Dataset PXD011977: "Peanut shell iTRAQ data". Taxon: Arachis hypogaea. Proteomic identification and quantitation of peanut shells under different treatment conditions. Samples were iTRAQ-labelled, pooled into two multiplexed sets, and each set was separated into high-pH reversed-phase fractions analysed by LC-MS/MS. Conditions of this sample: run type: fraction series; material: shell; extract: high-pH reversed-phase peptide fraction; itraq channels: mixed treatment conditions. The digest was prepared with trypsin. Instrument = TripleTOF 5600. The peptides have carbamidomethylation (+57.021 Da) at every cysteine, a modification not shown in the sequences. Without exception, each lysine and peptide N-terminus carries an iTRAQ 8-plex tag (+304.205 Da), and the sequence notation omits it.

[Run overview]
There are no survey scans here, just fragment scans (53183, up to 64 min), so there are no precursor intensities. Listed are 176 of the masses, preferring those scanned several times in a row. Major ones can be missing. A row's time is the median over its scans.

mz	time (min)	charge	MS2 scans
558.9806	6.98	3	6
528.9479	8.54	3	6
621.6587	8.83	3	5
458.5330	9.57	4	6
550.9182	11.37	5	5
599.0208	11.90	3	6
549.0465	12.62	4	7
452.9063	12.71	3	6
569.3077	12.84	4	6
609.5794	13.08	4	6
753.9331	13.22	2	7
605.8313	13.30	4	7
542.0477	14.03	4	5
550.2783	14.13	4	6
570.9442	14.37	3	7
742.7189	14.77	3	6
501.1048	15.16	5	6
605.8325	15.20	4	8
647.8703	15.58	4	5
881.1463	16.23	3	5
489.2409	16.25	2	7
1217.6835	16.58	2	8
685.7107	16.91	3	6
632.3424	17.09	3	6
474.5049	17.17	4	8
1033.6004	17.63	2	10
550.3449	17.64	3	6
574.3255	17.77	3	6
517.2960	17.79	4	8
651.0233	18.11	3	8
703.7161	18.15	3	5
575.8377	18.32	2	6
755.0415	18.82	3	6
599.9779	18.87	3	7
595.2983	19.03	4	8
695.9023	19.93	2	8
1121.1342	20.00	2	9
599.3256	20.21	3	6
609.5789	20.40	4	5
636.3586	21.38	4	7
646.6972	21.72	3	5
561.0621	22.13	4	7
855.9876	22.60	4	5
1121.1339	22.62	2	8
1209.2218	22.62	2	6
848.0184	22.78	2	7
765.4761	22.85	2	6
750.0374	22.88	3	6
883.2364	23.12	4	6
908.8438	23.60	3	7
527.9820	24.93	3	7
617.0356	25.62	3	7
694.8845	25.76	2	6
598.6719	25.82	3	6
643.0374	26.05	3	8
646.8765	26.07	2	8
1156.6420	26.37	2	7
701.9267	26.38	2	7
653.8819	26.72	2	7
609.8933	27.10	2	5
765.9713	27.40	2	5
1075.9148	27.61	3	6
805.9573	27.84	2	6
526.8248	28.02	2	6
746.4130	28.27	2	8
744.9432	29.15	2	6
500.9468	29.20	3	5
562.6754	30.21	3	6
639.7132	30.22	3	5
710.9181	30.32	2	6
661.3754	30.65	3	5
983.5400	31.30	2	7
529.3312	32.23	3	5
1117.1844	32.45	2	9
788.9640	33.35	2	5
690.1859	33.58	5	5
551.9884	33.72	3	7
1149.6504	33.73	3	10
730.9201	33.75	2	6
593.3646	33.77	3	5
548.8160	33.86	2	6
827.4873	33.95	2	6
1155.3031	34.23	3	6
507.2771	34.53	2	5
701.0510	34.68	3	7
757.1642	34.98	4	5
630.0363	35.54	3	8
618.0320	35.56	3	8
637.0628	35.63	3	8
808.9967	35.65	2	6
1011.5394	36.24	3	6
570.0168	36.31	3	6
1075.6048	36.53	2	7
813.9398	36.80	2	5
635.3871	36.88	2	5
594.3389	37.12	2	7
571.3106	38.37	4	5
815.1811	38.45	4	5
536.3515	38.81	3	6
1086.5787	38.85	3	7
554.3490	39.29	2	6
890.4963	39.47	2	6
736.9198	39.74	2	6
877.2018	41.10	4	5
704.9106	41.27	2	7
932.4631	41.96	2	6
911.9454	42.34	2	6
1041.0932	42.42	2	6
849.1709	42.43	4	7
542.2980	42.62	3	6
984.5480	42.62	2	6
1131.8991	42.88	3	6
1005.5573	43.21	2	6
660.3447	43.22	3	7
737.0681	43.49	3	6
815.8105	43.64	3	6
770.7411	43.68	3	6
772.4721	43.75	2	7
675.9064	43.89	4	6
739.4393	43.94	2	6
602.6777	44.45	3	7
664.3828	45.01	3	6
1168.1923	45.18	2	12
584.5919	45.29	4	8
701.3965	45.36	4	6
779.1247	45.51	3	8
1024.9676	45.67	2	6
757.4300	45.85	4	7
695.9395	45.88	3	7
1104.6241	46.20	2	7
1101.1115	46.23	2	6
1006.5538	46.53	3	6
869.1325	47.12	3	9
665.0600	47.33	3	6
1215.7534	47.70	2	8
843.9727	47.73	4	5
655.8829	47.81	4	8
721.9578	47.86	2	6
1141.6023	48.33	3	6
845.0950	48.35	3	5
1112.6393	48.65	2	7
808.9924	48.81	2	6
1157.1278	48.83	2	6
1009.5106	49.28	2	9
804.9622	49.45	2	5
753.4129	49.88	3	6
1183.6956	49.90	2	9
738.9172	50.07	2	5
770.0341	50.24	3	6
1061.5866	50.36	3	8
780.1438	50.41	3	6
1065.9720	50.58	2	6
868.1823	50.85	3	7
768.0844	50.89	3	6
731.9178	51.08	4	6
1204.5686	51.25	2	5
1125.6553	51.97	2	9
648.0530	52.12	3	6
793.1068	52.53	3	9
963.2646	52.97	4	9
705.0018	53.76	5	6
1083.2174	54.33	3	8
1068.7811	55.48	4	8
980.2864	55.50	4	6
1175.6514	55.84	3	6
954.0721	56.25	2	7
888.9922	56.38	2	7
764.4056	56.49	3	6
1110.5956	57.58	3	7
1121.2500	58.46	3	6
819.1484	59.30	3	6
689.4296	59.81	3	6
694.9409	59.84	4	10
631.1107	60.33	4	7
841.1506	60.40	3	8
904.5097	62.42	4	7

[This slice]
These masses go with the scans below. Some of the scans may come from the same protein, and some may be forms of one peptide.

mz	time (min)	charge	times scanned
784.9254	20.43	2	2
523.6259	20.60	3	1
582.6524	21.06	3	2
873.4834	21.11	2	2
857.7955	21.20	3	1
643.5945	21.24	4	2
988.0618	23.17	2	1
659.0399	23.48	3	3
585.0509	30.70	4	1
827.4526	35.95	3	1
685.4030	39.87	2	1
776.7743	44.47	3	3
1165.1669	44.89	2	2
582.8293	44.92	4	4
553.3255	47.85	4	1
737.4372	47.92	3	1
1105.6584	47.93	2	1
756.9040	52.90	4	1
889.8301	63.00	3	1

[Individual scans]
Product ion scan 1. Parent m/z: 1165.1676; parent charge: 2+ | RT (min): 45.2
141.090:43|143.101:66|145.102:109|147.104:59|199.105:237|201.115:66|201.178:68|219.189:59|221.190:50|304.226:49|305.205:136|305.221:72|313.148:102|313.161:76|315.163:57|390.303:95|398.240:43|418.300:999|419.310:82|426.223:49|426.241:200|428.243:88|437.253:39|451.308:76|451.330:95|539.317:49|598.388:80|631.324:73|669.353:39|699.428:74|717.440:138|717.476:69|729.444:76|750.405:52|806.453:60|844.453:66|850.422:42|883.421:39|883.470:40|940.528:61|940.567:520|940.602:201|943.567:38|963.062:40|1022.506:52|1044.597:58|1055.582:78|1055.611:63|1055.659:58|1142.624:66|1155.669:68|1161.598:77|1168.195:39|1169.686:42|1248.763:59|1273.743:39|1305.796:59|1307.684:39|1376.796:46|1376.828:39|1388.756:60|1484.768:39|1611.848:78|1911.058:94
Interpreted peaks:
mz,ion
598.388,y(2)
844.453,y(4)
1611.848,y(11)
418.300,b(1)
717.440,b(4)
699.428,b(4)-H2O
390.303,a(1)
Proposed sequence: LPTTPPEIMTVDMFK isolated at M+1 - tentative, 45%

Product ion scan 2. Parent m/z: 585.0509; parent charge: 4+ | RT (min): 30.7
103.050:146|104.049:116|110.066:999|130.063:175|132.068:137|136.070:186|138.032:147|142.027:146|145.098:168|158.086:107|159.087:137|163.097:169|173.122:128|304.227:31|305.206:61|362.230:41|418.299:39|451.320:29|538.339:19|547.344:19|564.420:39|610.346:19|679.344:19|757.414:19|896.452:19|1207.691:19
Interpreted peaks: no assignments
Proposed sequence: not identified

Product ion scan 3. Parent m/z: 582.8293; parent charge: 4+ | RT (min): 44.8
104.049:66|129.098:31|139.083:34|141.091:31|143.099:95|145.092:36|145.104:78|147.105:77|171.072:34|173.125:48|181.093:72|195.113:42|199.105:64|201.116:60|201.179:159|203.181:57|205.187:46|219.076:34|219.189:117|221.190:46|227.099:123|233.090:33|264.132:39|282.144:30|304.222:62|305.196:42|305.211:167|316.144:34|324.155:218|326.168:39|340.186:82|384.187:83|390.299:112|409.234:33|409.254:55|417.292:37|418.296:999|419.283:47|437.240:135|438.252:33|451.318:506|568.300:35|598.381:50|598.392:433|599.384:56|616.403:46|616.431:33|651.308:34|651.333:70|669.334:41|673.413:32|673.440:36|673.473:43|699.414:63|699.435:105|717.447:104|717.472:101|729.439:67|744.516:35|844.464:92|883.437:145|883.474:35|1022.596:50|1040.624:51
Interpreted peaks:
mz,ion
451.318,y(1)
598.381,y(2)
729.439,y(3)
844.464,y(4)
418.296,b(1)
616.403,b(3)
717.447,b(4)
699.435,b(4)-H2O
1022.596,b(7)-H2O
390.299,a(1)
324.155,internal-PPE
340.186,internal-PEI
437.240,internal-PPEI
669.334,internal-PPEIMT
305.211,cleaved tag
Proposed sequence: LPTTPPEIMTVDMFK - confident, 99%

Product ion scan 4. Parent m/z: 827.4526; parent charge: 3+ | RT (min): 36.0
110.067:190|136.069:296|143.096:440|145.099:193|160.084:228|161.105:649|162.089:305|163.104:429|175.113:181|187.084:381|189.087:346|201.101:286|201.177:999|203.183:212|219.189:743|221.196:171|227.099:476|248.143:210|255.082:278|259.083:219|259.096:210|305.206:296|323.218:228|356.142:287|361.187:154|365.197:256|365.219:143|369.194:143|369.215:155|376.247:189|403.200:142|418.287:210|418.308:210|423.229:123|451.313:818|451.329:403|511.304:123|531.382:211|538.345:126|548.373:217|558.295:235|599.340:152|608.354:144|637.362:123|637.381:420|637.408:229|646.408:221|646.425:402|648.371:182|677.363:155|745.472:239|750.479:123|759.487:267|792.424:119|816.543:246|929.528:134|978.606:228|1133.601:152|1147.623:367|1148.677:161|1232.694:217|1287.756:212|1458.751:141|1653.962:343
Interpreted peaks:
mz,ion
451.313,y(1)
637.381,y(3)
750.479,y(4)
531.382,b(2)
646.408,b(3)
745.472,b(4)
1147.623,b(8)
Proposed sequence: LLDVASEDPEEPMIGEK - fairly confident, 90%

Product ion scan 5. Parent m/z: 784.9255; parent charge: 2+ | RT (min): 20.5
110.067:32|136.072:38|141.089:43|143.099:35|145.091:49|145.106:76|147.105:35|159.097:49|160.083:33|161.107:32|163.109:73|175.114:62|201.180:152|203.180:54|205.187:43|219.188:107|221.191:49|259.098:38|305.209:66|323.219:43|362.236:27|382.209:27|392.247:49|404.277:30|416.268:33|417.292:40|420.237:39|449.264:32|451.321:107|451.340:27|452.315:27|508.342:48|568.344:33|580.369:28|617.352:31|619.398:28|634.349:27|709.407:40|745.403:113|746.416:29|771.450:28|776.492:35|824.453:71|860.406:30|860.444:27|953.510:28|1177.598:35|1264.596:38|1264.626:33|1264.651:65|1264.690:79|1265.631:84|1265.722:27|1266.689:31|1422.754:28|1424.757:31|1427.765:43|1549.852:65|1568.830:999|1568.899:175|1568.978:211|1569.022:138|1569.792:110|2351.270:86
Interpreted peaks:
mz,ion
416.268,y(3)
745.403,y(6)
860.406,y(7)
1177.598,y(10)
392.247,b(1)
449.264,b(2)
709.407,b(4)
824.453,b(5)
953.510,b(6)
568.344,a(3)
1568.830,parent
Proposed sequence: SGFIDEAELQR - fairly confident, 90%

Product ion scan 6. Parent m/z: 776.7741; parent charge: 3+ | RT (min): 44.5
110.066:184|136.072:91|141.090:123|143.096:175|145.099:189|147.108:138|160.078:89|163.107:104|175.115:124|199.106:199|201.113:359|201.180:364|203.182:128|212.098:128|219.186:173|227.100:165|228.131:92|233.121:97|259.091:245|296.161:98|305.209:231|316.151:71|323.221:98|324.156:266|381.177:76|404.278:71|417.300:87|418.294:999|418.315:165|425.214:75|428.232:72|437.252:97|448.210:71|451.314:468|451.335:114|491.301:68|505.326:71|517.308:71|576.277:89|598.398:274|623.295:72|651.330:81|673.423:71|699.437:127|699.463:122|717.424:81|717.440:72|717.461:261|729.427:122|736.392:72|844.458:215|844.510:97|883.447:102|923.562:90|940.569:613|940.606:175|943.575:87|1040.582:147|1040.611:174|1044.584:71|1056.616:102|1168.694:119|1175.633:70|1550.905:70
Same neutral mass as scan 3, in a different charge state and at about the same time. The peaks in common include scan 3's b(1), b(4), y(1), y(3) and y(4).
Interpreted peaks:
mz,ion
451.314,y(1)
598.398,y(2)
729.427,y(3)
844.458,y(4)
1044.584,y(6)
1175.633,y(7)
418.294,b(1)
717.440,b(4)
1040.582,b(7)
699.437,b(4)-H2O
296.161,internal-TPP
316.151,internal-TVD
324.156,internal-PPE
Proposed sequence: LPTTPPEIMTVDMFK - confident, 99%

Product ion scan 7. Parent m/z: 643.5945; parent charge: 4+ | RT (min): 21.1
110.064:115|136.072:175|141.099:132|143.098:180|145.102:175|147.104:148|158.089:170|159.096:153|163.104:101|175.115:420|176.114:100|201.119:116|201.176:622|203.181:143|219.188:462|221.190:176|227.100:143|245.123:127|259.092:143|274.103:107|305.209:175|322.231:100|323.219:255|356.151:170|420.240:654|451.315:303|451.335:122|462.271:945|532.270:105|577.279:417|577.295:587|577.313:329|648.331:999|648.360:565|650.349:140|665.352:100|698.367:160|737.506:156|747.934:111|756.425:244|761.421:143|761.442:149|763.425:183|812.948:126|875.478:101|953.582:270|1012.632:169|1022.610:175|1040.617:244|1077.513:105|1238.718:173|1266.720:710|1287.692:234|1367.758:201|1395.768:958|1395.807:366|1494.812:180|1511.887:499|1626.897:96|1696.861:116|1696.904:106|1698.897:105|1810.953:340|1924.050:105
Interpreted peaks:
mz,ion
462.271,y(4)
577.295,y(5)
648.331,y(6)
761.421,y(7)
1077.513,y(10)
737.506,b(1)
953.582,b(3)
1040.617,b(4)
1266.720,b(6)
1395.768,b(7)
1494.812,b(8)
1696.904,b(10)
1810.953,b(11)
1924.050,b(12)
245.123,y(2)-NH3
1022.610,b(4)-H2O
1012.632,a(4)
1238.718,a(6)
274.103,internal-ADS
Proposed sequence: KSESPEEVSDNLADSLSR - confident, 99%

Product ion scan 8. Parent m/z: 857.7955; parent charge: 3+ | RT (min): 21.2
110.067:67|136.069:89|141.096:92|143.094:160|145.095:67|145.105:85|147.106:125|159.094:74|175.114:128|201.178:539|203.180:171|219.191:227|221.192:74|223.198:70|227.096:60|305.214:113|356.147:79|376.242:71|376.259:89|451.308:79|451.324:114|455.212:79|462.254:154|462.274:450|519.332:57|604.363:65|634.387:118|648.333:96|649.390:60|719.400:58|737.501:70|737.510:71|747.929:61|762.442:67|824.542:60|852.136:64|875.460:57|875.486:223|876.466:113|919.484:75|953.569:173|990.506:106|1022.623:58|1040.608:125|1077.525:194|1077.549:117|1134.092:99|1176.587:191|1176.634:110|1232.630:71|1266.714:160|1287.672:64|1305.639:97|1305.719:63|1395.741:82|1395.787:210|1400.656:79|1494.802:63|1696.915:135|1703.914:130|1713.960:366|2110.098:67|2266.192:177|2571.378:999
Same neutral mass as scan 7, in a different charge state and at about the same time. Shared peaks include scan 7's b(4), b(6), b(7), b(8), b(10), y(4), y(6) and y(10).
Interpreted peaks:
mz,ion
462.274,y(4)
648.333,y(6)
875.460,y(8)
1077.525,y(10)
1176.587,y(11)
1305.639,y(12)
737.510,b(1)
824.542,b(2)
953.569,b(3)
1040.608,b(4)
1266.714,b(6)
1395.741,b(7)
1494.802,b(8)
747.929,b(8)(2+)
1696.915,b(10)
2110.098,b(14)
1022.623,b(4)-H2O
356.147,internal-PEE
455.212,internal-PEEV
305.214,cleaved tag
Proposed sequence: KSESPEEVSDNLADSLSR - confident, 99%

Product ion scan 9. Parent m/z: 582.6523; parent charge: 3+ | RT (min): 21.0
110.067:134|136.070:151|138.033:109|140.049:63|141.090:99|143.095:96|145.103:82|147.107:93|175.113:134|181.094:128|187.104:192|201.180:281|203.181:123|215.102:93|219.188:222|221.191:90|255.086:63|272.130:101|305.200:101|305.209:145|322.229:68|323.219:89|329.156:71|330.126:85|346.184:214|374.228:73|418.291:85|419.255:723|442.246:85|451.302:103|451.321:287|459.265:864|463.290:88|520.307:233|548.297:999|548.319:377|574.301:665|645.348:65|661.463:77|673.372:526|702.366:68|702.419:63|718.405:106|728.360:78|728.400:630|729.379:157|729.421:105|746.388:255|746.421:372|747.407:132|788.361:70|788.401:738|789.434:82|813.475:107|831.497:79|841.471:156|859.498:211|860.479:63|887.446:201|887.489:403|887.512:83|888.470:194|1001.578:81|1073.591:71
Interpreted peaks:
mz,ion
346.184,y(3)
459.265,y(4)
574.301,y(5)
673.372,y(6)
788.401,y(7)
887.446,y(8)
419.255,b(1)
548.297,b(2)
645.348,b(3)
746.388,b(4)
859.498,b(5)
1073.591,b(7)
272.130,y(2)-NH3
329.156,y(3)-NH3
442.246,y(4)-NH3
728.400,b(4)-H2O
729.379,b(4)-NH3
841.471,b(5)-H2O
520.307,a(2)
718.405,a(4)
215.102,internal-VD
Proposed sequence: NEPTIVDVDLGNR - confident, 99%

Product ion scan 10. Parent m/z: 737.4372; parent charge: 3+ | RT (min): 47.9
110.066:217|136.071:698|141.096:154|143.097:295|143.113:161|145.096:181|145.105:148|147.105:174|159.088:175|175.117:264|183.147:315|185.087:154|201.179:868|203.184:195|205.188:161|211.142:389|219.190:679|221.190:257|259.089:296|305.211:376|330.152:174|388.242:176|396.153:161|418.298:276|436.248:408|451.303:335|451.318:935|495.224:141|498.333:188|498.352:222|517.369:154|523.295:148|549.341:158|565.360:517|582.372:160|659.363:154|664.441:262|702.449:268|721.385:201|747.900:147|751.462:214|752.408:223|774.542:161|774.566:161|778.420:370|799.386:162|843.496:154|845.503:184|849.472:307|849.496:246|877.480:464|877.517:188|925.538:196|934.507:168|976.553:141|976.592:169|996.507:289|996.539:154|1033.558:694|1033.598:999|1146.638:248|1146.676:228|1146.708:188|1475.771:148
Interpreted peaks:
mz,ion
451.318,y(1)
565.360,y(2)
664.441,y(3)
751.462,y(4)
436.248,b(1)
549.341,b(2)
721.385,b(4)
778.420,b(5)
877.480,b(6)
976.553,b(7)
1033.558,b(8)
1146.638,b(9)
934.507,y(6)-NH3
305.211,cleaved tag
Proposed sequence: MLGN(deam)GVVGILAESVNK - confident, 98%

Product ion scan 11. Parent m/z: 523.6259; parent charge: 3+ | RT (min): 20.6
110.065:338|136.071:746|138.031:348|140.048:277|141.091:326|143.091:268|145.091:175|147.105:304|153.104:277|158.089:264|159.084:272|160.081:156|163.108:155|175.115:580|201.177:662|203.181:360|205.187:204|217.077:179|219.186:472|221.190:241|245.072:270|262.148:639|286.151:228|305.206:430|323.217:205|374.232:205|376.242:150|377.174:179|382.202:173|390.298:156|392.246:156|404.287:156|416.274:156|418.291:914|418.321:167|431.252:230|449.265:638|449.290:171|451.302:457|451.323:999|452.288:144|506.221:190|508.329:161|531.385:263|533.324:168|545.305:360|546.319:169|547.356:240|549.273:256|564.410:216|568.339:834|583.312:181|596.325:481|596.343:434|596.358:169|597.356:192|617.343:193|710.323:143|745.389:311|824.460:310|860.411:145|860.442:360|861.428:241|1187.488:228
The same neutral mass as scan 5, at another charge and at about the same time. Recurring here: scan 5's b(1), b(2), b(5), y(6) and y(7).
Interpreted peaks:
mz,ion
545.305,y(4)
745.389,y(6)
860.411,y(7)
392.246,b(1)
449.265,b(2)
596.343,b(3)
824.460,b(5)
286.151,y(2)-NH3
431.252,b(2)-H2O
568.339,a(3)
Proposed sequence: SGFIDEAELQR - confident, 99%

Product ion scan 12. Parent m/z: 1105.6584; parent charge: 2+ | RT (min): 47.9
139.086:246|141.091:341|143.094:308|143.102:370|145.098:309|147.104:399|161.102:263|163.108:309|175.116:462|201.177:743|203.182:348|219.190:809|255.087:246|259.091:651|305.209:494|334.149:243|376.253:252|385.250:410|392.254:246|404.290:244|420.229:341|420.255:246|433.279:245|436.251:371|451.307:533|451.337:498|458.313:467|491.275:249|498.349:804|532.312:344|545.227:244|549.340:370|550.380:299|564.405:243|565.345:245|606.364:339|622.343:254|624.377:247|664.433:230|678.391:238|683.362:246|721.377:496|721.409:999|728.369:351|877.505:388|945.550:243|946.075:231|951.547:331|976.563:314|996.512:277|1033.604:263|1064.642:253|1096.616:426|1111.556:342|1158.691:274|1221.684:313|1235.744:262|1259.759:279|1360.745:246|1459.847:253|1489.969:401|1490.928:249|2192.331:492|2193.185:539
The same neutral mass as scan 10, in a different charge state and at about the same time. The peaks in common include that scan's b(1), b(2), b(4), b(7) and y(3).
Interpreted peaks:
mz,ion
664.433,y(3)
951.547,y(6)
1064.642,y(7)
436.251,b(1)
549.340,b(2)
606.364,b(3)
721.377,b(4)
976.563,b(7)
1259.759,b(10)
1459.847,b(12)
1096.616,parent-H2O(2+)
Proposed sequence: MLGN(deam)GVVGILAESVNK - tentative, 55%

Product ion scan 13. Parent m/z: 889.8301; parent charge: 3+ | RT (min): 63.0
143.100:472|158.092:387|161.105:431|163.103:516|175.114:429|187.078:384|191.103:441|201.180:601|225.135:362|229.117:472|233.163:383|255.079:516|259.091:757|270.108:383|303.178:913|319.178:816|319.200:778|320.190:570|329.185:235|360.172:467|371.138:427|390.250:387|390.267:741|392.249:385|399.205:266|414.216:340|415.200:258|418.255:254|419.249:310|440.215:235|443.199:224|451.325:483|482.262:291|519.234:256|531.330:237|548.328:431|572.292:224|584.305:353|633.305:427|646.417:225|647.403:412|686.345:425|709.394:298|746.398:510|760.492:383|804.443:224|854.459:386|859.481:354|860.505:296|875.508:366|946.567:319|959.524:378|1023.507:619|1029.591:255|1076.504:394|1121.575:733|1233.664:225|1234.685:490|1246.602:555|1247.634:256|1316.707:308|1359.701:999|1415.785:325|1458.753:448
Interpreted peaks:
mz,ion
303.178,y(2)
633.305,y(5)
392.249,b(1)
548.328,b(3)
647.403,b(4)
760.492,b(5)
875.508,b(6)
946.567,b(7)
1233.664,b(10)
158.092,y(1)-NH3
1029.591,b(8)-H2O
1316.707,b(11)-H2O
1415.785,b(12)-H2O
Proposed sequence: SVGVIDATADTVFEVILNTDQR - fairly confident, 90%

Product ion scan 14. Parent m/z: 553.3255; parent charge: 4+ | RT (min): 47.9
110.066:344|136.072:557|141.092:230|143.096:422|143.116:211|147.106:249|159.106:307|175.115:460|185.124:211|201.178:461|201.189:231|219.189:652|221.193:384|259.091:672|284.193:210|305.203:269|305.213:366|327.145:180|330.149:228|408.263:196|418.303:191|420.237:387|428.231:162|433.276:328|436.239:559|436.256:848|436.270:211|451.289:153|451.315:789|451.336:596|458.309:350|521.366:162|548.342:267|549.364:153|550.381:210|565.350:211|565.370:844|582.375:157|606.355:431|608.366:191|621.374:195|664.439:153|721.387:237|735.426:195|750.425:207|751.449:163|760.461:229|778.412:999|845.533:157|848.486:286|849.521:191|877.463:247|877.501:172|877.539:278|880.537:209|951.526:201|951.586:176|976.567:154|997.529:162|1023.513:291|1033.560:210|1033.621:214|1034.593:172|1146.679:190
Same neutral mass as scan 10, in a different charge state and at about the same time. Shared peaks include that scan's b(4), b(5), b(6), b(8), y(1), y(2), y(3) and y(4).
Interpreted peaks:
mz,ion
451.315,y(1)
565.370,y(2)
664.439,y(3)
751.449,y(4)
951.526,y(6)
436.256,b(1)
606.355,b(3)
721.387,b(4)
778.412,b(5)
877.463,b(6)
1033.560,b(8)
548.342,y(2)-NH3
408.263,a(1)
284.193,internal-GIL
305.213,cleaved tag
Proposed sequence: MLGN(deam)GVVGILAESVNK - confident, 98%

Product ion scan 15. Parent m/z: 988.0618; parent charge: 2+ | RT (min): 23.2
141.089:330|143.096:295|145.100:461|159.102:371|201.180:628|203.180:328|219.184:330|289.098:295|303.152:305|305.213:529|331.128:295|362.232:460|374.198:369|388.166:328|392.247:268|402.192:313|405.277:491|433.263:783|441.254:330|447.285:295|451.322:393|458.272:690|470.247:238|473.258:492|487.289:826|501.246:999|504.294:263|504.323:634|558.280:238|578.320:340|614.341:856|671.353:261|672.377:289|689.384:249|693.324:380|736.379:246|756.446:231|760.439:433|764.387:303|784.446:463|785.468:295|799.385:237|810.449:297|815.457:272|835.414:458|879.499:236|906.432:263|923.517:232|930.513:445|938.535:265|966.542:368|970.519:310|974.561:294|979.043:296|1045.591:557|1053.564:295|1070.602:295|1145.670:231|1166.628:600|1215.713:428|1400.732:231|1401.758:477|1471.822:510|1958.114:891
Interpreted peaks:
mz,ion
458.272,y(4)
1400.732,y(15)
736.379,y(16)(2+)
362.232,b(1)
433.263,b(2)
689.384,b(5)
760.439,b(6)
930.513,b(8)
441.254,y(4)-NH3
1070.602,b(10)-H2O
405.277,a(2)
979.043,parent-H2O(2+)
305.213,cleaved tag
Proposed sequence: GAAANAAVASATSAVPSRV - fairly confident, 90%

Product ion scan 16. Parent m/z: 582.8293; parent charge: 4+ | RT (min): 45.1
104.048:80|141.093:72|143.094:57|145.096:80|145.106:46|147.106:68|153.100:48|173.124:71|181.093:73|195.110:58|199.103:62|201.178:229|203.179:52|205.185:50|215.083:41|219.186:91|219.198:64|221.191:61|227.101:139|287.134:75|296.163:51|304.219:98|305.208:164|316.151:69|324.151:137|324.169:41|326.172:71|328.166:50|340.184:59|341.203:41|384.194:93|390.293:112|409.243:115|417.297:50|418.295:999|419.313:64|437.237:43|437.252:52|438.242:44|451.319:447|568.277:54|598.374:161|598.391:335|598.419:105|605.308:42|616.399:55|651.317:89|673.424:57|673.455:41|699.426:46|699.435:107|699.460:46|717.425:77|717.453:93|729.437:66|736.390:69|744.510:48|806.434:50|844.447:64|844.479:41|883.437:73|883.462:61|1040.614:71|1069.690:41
The same precursor as scan 3 and at about the same time. Recurring here: that scan's b(1), b(3), b(4), y(1), y(2), y(3) and y(4).
Interpreted peaks:
mz,ion
451.319,y(1)
598.391,y(2)
729.437,y(3)
844.447,y(4)
806.434,y(11)(2+)
418.295,b(1)
616.399,b(3)
717.453,b(4)
699.435,b(4)-H2O
296.163,internal-TPP
316.151,internal-TVD
Proposed sequence: LPTTPPEIMTVDMFK - confident, 99%

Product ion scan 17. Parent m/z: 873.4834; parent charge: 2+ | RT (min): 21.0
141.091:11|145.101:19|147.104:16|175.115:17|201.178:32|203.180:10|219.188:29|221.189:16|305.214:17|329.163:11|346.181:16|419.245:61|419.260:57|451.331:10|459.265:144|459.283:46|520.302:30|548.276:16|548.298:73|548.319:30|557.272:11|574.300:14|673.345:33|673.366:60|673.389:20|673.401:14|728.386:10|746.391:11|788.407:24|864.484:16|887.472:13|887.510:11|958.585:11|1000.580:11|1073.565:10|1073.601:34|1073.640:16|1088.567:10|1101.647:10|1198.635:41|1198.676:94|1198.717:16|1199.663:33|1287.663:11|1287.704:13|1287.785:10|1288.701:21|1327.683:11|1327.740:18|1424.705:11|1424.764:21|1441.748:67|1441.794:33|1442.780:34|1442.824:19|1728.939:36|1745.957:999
The same neutral mass as scan 9, at another charge and at about the same time. Shared peaks include scan 9's b(1), b(2), b(4), y(3), y(4), y(5) and y(6).
Interpreted peaks:
mz,ion
346.181,y(3)
459.265,y(4)
574.300,y(5)
673.366,y(6)
887.472,y(8)
1198.635,y(11)
1327.683,y(12)
419.260,b(1)
548.298,b(2)
746.391,b(4)
1073.565,b(7)
1287.663,b(9)
329.163,y(3)-NH3
557.272,y(5)-NH3
728.386,b(4)-H2O
520.302,a(2)
305.214,cleaved tag
Proposed sequence: NEPTIVDVDLGNR - confident, 99%

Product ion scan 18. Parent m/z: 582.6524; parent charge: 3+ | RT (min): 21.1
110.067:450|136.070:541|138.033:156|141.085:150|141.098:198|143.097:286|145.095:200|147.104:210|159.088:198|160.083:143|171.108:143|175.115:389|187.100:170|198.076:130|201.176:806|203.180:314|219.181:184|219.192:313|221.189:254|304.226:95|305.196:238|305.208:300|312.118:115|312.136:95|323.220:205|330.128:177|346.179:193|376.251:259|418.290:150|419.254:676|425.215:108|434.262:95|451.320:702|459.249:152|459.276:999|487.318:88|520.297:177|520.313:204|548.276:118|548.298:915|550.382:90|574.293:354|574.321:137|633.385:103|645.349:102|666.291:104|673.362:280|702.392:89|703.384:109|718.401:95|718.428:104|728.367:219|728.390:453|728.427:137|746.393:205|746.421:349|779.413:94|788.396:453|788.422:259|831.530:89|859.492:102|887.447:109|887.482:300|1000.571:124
Same precursor as scan 9 and at about the same time. The peaks in common include that scan's b(4), b(5), y(3), y(4), y(5), y(6), y(7) and y(8).
Interpreted peaks:
mz,ion
175.115,y(1)
346.179,y(3)
459.276,y(4)
574.293,y(5)
673.362,y(6)
788.396,y(7)
887.447,y(8)
419.254,b(1)
548.298,b(2)
645.349,b(3)
746.393,b(4)
859.492,b(5)
728.390,b(4)-H2O
520.297,a(2)
718.401,a(4)
330.128,internal-DVD
Proposed sequence: NEPTIVDVDLGNR - confident, 99%

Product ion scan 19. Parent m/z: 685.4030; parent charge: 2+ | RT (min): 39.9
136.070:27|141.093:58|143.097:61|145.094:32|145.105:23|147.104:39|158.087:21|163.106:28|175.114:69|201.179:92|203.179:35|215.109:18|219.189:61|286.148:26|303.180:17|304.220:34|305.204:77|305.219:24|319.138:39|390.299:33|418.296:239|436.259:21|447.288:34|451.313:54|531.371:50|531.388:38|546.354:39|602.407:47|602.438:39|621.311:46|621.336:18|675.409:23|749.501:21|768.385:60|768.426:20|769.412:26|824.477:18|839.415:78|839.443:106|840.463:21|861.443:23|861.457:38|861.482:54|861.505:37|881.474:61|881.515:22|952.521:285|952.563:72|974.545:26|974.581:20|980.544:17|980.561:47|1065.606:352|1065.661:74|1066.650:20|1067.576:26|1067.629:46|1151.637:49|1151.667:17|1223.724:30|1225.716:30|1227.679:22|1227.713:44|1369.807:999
Interpreted peaks:
mz,ion
303.180,y(3)
621.311,y(6)
768.385,y(7)
839.415,y(8)
952.521,y(9)
418.296,b(1)
531.388,b(2)
602.407,b(3)
749.501,b(4)
1067.629,b(7)
286.148,y(3)-NH3
390.299,a(1)
1369.807,parent
Proposed sequence: LLAFGNFAGR - confident, 99%

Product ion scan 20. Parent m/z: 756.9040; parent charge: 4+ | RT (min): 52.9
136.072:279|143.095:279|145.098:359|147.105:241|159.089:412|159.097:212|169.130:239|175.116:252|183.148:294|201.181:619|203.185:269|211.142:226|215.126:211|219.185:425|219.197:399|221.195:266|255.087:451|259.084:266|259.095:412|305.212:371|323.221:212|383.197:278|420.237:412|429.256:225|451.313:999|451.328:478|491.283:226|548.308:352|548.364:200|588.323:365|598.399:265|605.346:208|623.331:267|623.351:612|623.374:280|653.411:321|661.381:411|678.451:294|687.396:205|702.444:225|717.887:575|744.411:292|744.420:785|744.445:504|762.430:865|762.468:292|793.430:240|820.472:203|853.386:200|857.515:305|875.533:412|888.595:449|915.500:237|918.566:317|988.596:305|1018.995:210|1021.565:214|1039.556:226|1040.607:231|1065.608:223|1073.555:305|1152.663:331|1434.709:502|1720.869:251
Interpreted peaks:
mz,ion
451.313,y(1)
1434.709,y(10)
1018.995,y(16)(2+)
420.237,b(1)
491.283,b(2)
548.308,b(3)
661.381,b(4)
762.430,b(5)
988.596,b(7)
744.420,b(5)-H2O
857.515,b(6)-H2O
305.212,cleaved tag
Proposed sequence: DAGITILGEMGLDPGIDHMMAMK - fairly confident, 90%

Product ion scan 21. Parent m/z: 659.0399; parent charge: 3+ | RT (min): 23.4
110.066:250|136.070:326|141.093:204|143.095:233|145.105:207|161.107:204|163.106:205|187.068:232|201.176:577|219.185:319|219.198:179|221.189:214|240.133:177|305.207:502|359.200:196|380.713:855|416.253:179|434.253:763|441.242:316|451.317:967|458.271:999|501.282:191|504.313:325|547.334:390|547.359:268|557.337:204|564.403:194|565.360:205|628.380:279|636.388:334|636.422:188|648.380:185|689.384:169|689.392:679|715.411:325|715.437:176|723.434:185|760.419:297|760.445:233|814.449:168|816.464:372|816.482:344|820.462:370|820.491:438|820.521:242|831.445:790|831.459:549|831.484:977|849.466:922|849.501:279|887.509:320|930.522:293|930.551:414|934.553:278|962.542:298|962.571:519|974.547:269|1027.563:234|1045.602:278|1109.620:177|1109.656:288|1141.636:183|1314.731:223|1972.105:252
The same neutral mass as scan 15, at another charge and at about the same time. The peaks in common include that scan's b(5), b(8) and y(4).
Interpreted peaks:
mz,ion
458.271,y(4)
557.337,y(5)
628.380,y(6)
715.411,y(7)
816.464,y(8)
887.509,y(9)
504.313,b(3)
689.392,b(5)
760.419,b(6)
831.459,b(7)
930.522,b(8)
441.242,y(4)-NH3
1027.563,y(11)-H2O
814.449,b(7)-NH3
1141.636,b(11)-H2O
Proposed sequence: GAAANAAVASATSAVPSRV - confident, 99%

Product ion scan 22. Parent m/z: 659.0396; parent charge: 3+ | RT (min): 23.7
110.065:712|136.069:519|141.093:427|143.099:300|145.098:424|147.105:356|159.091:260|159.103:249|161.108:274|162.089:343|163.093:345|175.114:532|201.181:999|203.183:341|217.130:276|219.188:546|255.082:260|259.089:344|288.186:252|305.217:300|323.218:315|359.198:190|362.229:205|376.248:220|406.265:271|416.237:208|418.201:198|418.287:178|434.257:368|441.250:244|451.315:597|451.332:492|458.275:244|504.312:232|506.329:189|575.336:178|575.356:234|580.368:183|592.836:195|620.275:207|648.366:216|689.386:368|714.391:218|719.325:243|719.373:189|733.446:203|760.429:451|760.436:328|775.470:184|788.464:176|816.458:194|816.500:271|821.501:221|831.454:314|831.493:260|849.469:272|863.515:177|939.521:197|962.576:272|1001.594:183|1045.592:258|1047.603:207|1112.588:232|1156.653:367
The same precursor as scan 21 and at about the same time. Shared peaks include that scan's b(3), b(5), b(6), b(7), y(4) and y(8).
Interpreted peaks:
mz,ion
458.275,y(4)
816.458,y(8)
362.229,b(1)
504.312,b(3)
575.336,b(4)
689.386,b(5)
760.429,b(6)
831.454,b(7)
441.250,y(4)-NH3
Proposed sequence: GAAANAAVASATSAVPSRV - fairly confident, 90%

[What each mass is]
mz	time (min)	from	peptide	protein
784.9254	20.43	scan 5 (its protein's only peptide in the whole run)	SGFIDEAELQR	EF-hand domain-containing protein (A0A445BWZ3) (rests on one peptide)
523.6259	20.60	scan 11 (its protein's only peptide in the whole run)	SGFIDEAELQR	EF-hand domain-containing protein (A0A445BWZ3) (rests on one peptide)
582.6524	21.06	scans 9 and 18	NEPTIVDVDLGNR	3-dehydroquinate synthase, chloroplastic (A0A444WUN5)
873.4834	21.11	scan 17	NEPTIVDVDLGNR	3-dehydroquinate synthase, chloroplastic (A0A444WUN5)
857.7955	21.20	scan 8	KSESPEEVSDNLADSLSR	Uncharacterized protein (A0A445EPD7)
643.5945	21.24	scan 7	KSESPEEVSDNLADSLSR	Uncharacterized protein (A0A445EPD7)
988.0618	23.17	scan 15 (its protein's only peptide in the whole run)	GAAANAAVASATSAVPSRV	PRA1 family protein (A0A445AKW6) (rests on one peptide)
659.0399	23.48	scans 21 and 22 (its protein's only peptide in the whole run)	GAAANAAVASATSAVPSRV	PRA1 family protein (A0A445AKW6) (rests on one peptide)
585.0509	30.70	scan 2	unassigned	-
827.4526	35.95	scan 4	LLDVASEDPEEPMIGEK	Uncharacterized protein (A0A445EPD7)
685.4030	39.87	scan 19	LLAFGNFAGR	Uncharacterized protein (A0A445EPD7)
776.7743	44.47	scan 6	LPTTPPEIMTVDMFK	3-dehydroquinate synthase, chloroplastic (A0A444WUN5)
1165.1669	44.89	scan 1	LPTTPPEIMTVDMFK isolated at M+1 (only a guess)	3-dehydroquinate synthase, chloroplastic (A0A444WUN5), if the peptide is right
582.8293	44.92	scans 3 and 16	LPTTPPEIMTVDMFK	3-dehydroquinate synthase, chloroplastic (A0A444WUN5)
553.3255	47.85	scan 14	MLGN(deam)GVVGILAESVNK	Uncharacterized protein (A0A445EPD7)
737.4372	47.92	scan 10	MLGN(deam)GVVGILAESVNK	Uncharacterized protein (A0A445EPD7)
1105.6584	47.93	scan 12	MLGN(deam)GVVGILAESVNK (uncertain)	Uncharacterized protein (A0A445EPD7), if the peptide is right
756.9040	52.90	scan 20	DAGITILGEMGLDPGIDHMMAMK	Uncharacterized protein (A0A445EPD7)
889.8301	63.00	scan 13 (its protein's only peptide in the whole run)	SVGVIDATADTVFEVILNTDQR	START domain-containing protein (A0A445AVS1) (rests on one peptide)

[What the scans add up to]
- Scans 3, 6, 9, 16, 17 and 18: 2 peptides of 3-dehydroquinate synthase, chloroplastic (Ahy_Scaffold1g107126, A0A444WUN5). These scans cover residues 75-87 and 380-394 of its 441 residues. Scan 1 may belong here too.
- Scans 4, 7, 8, 10, 14, 19 and 20: 5 peptides of Uncharacterized protein (Ahy_A01g001768, A0A445EPD7). These scans cover residues 64-79, 194-203, 506-523, 766-788 and 964-980 of its 1136 residues. Scan 12 may belong here too.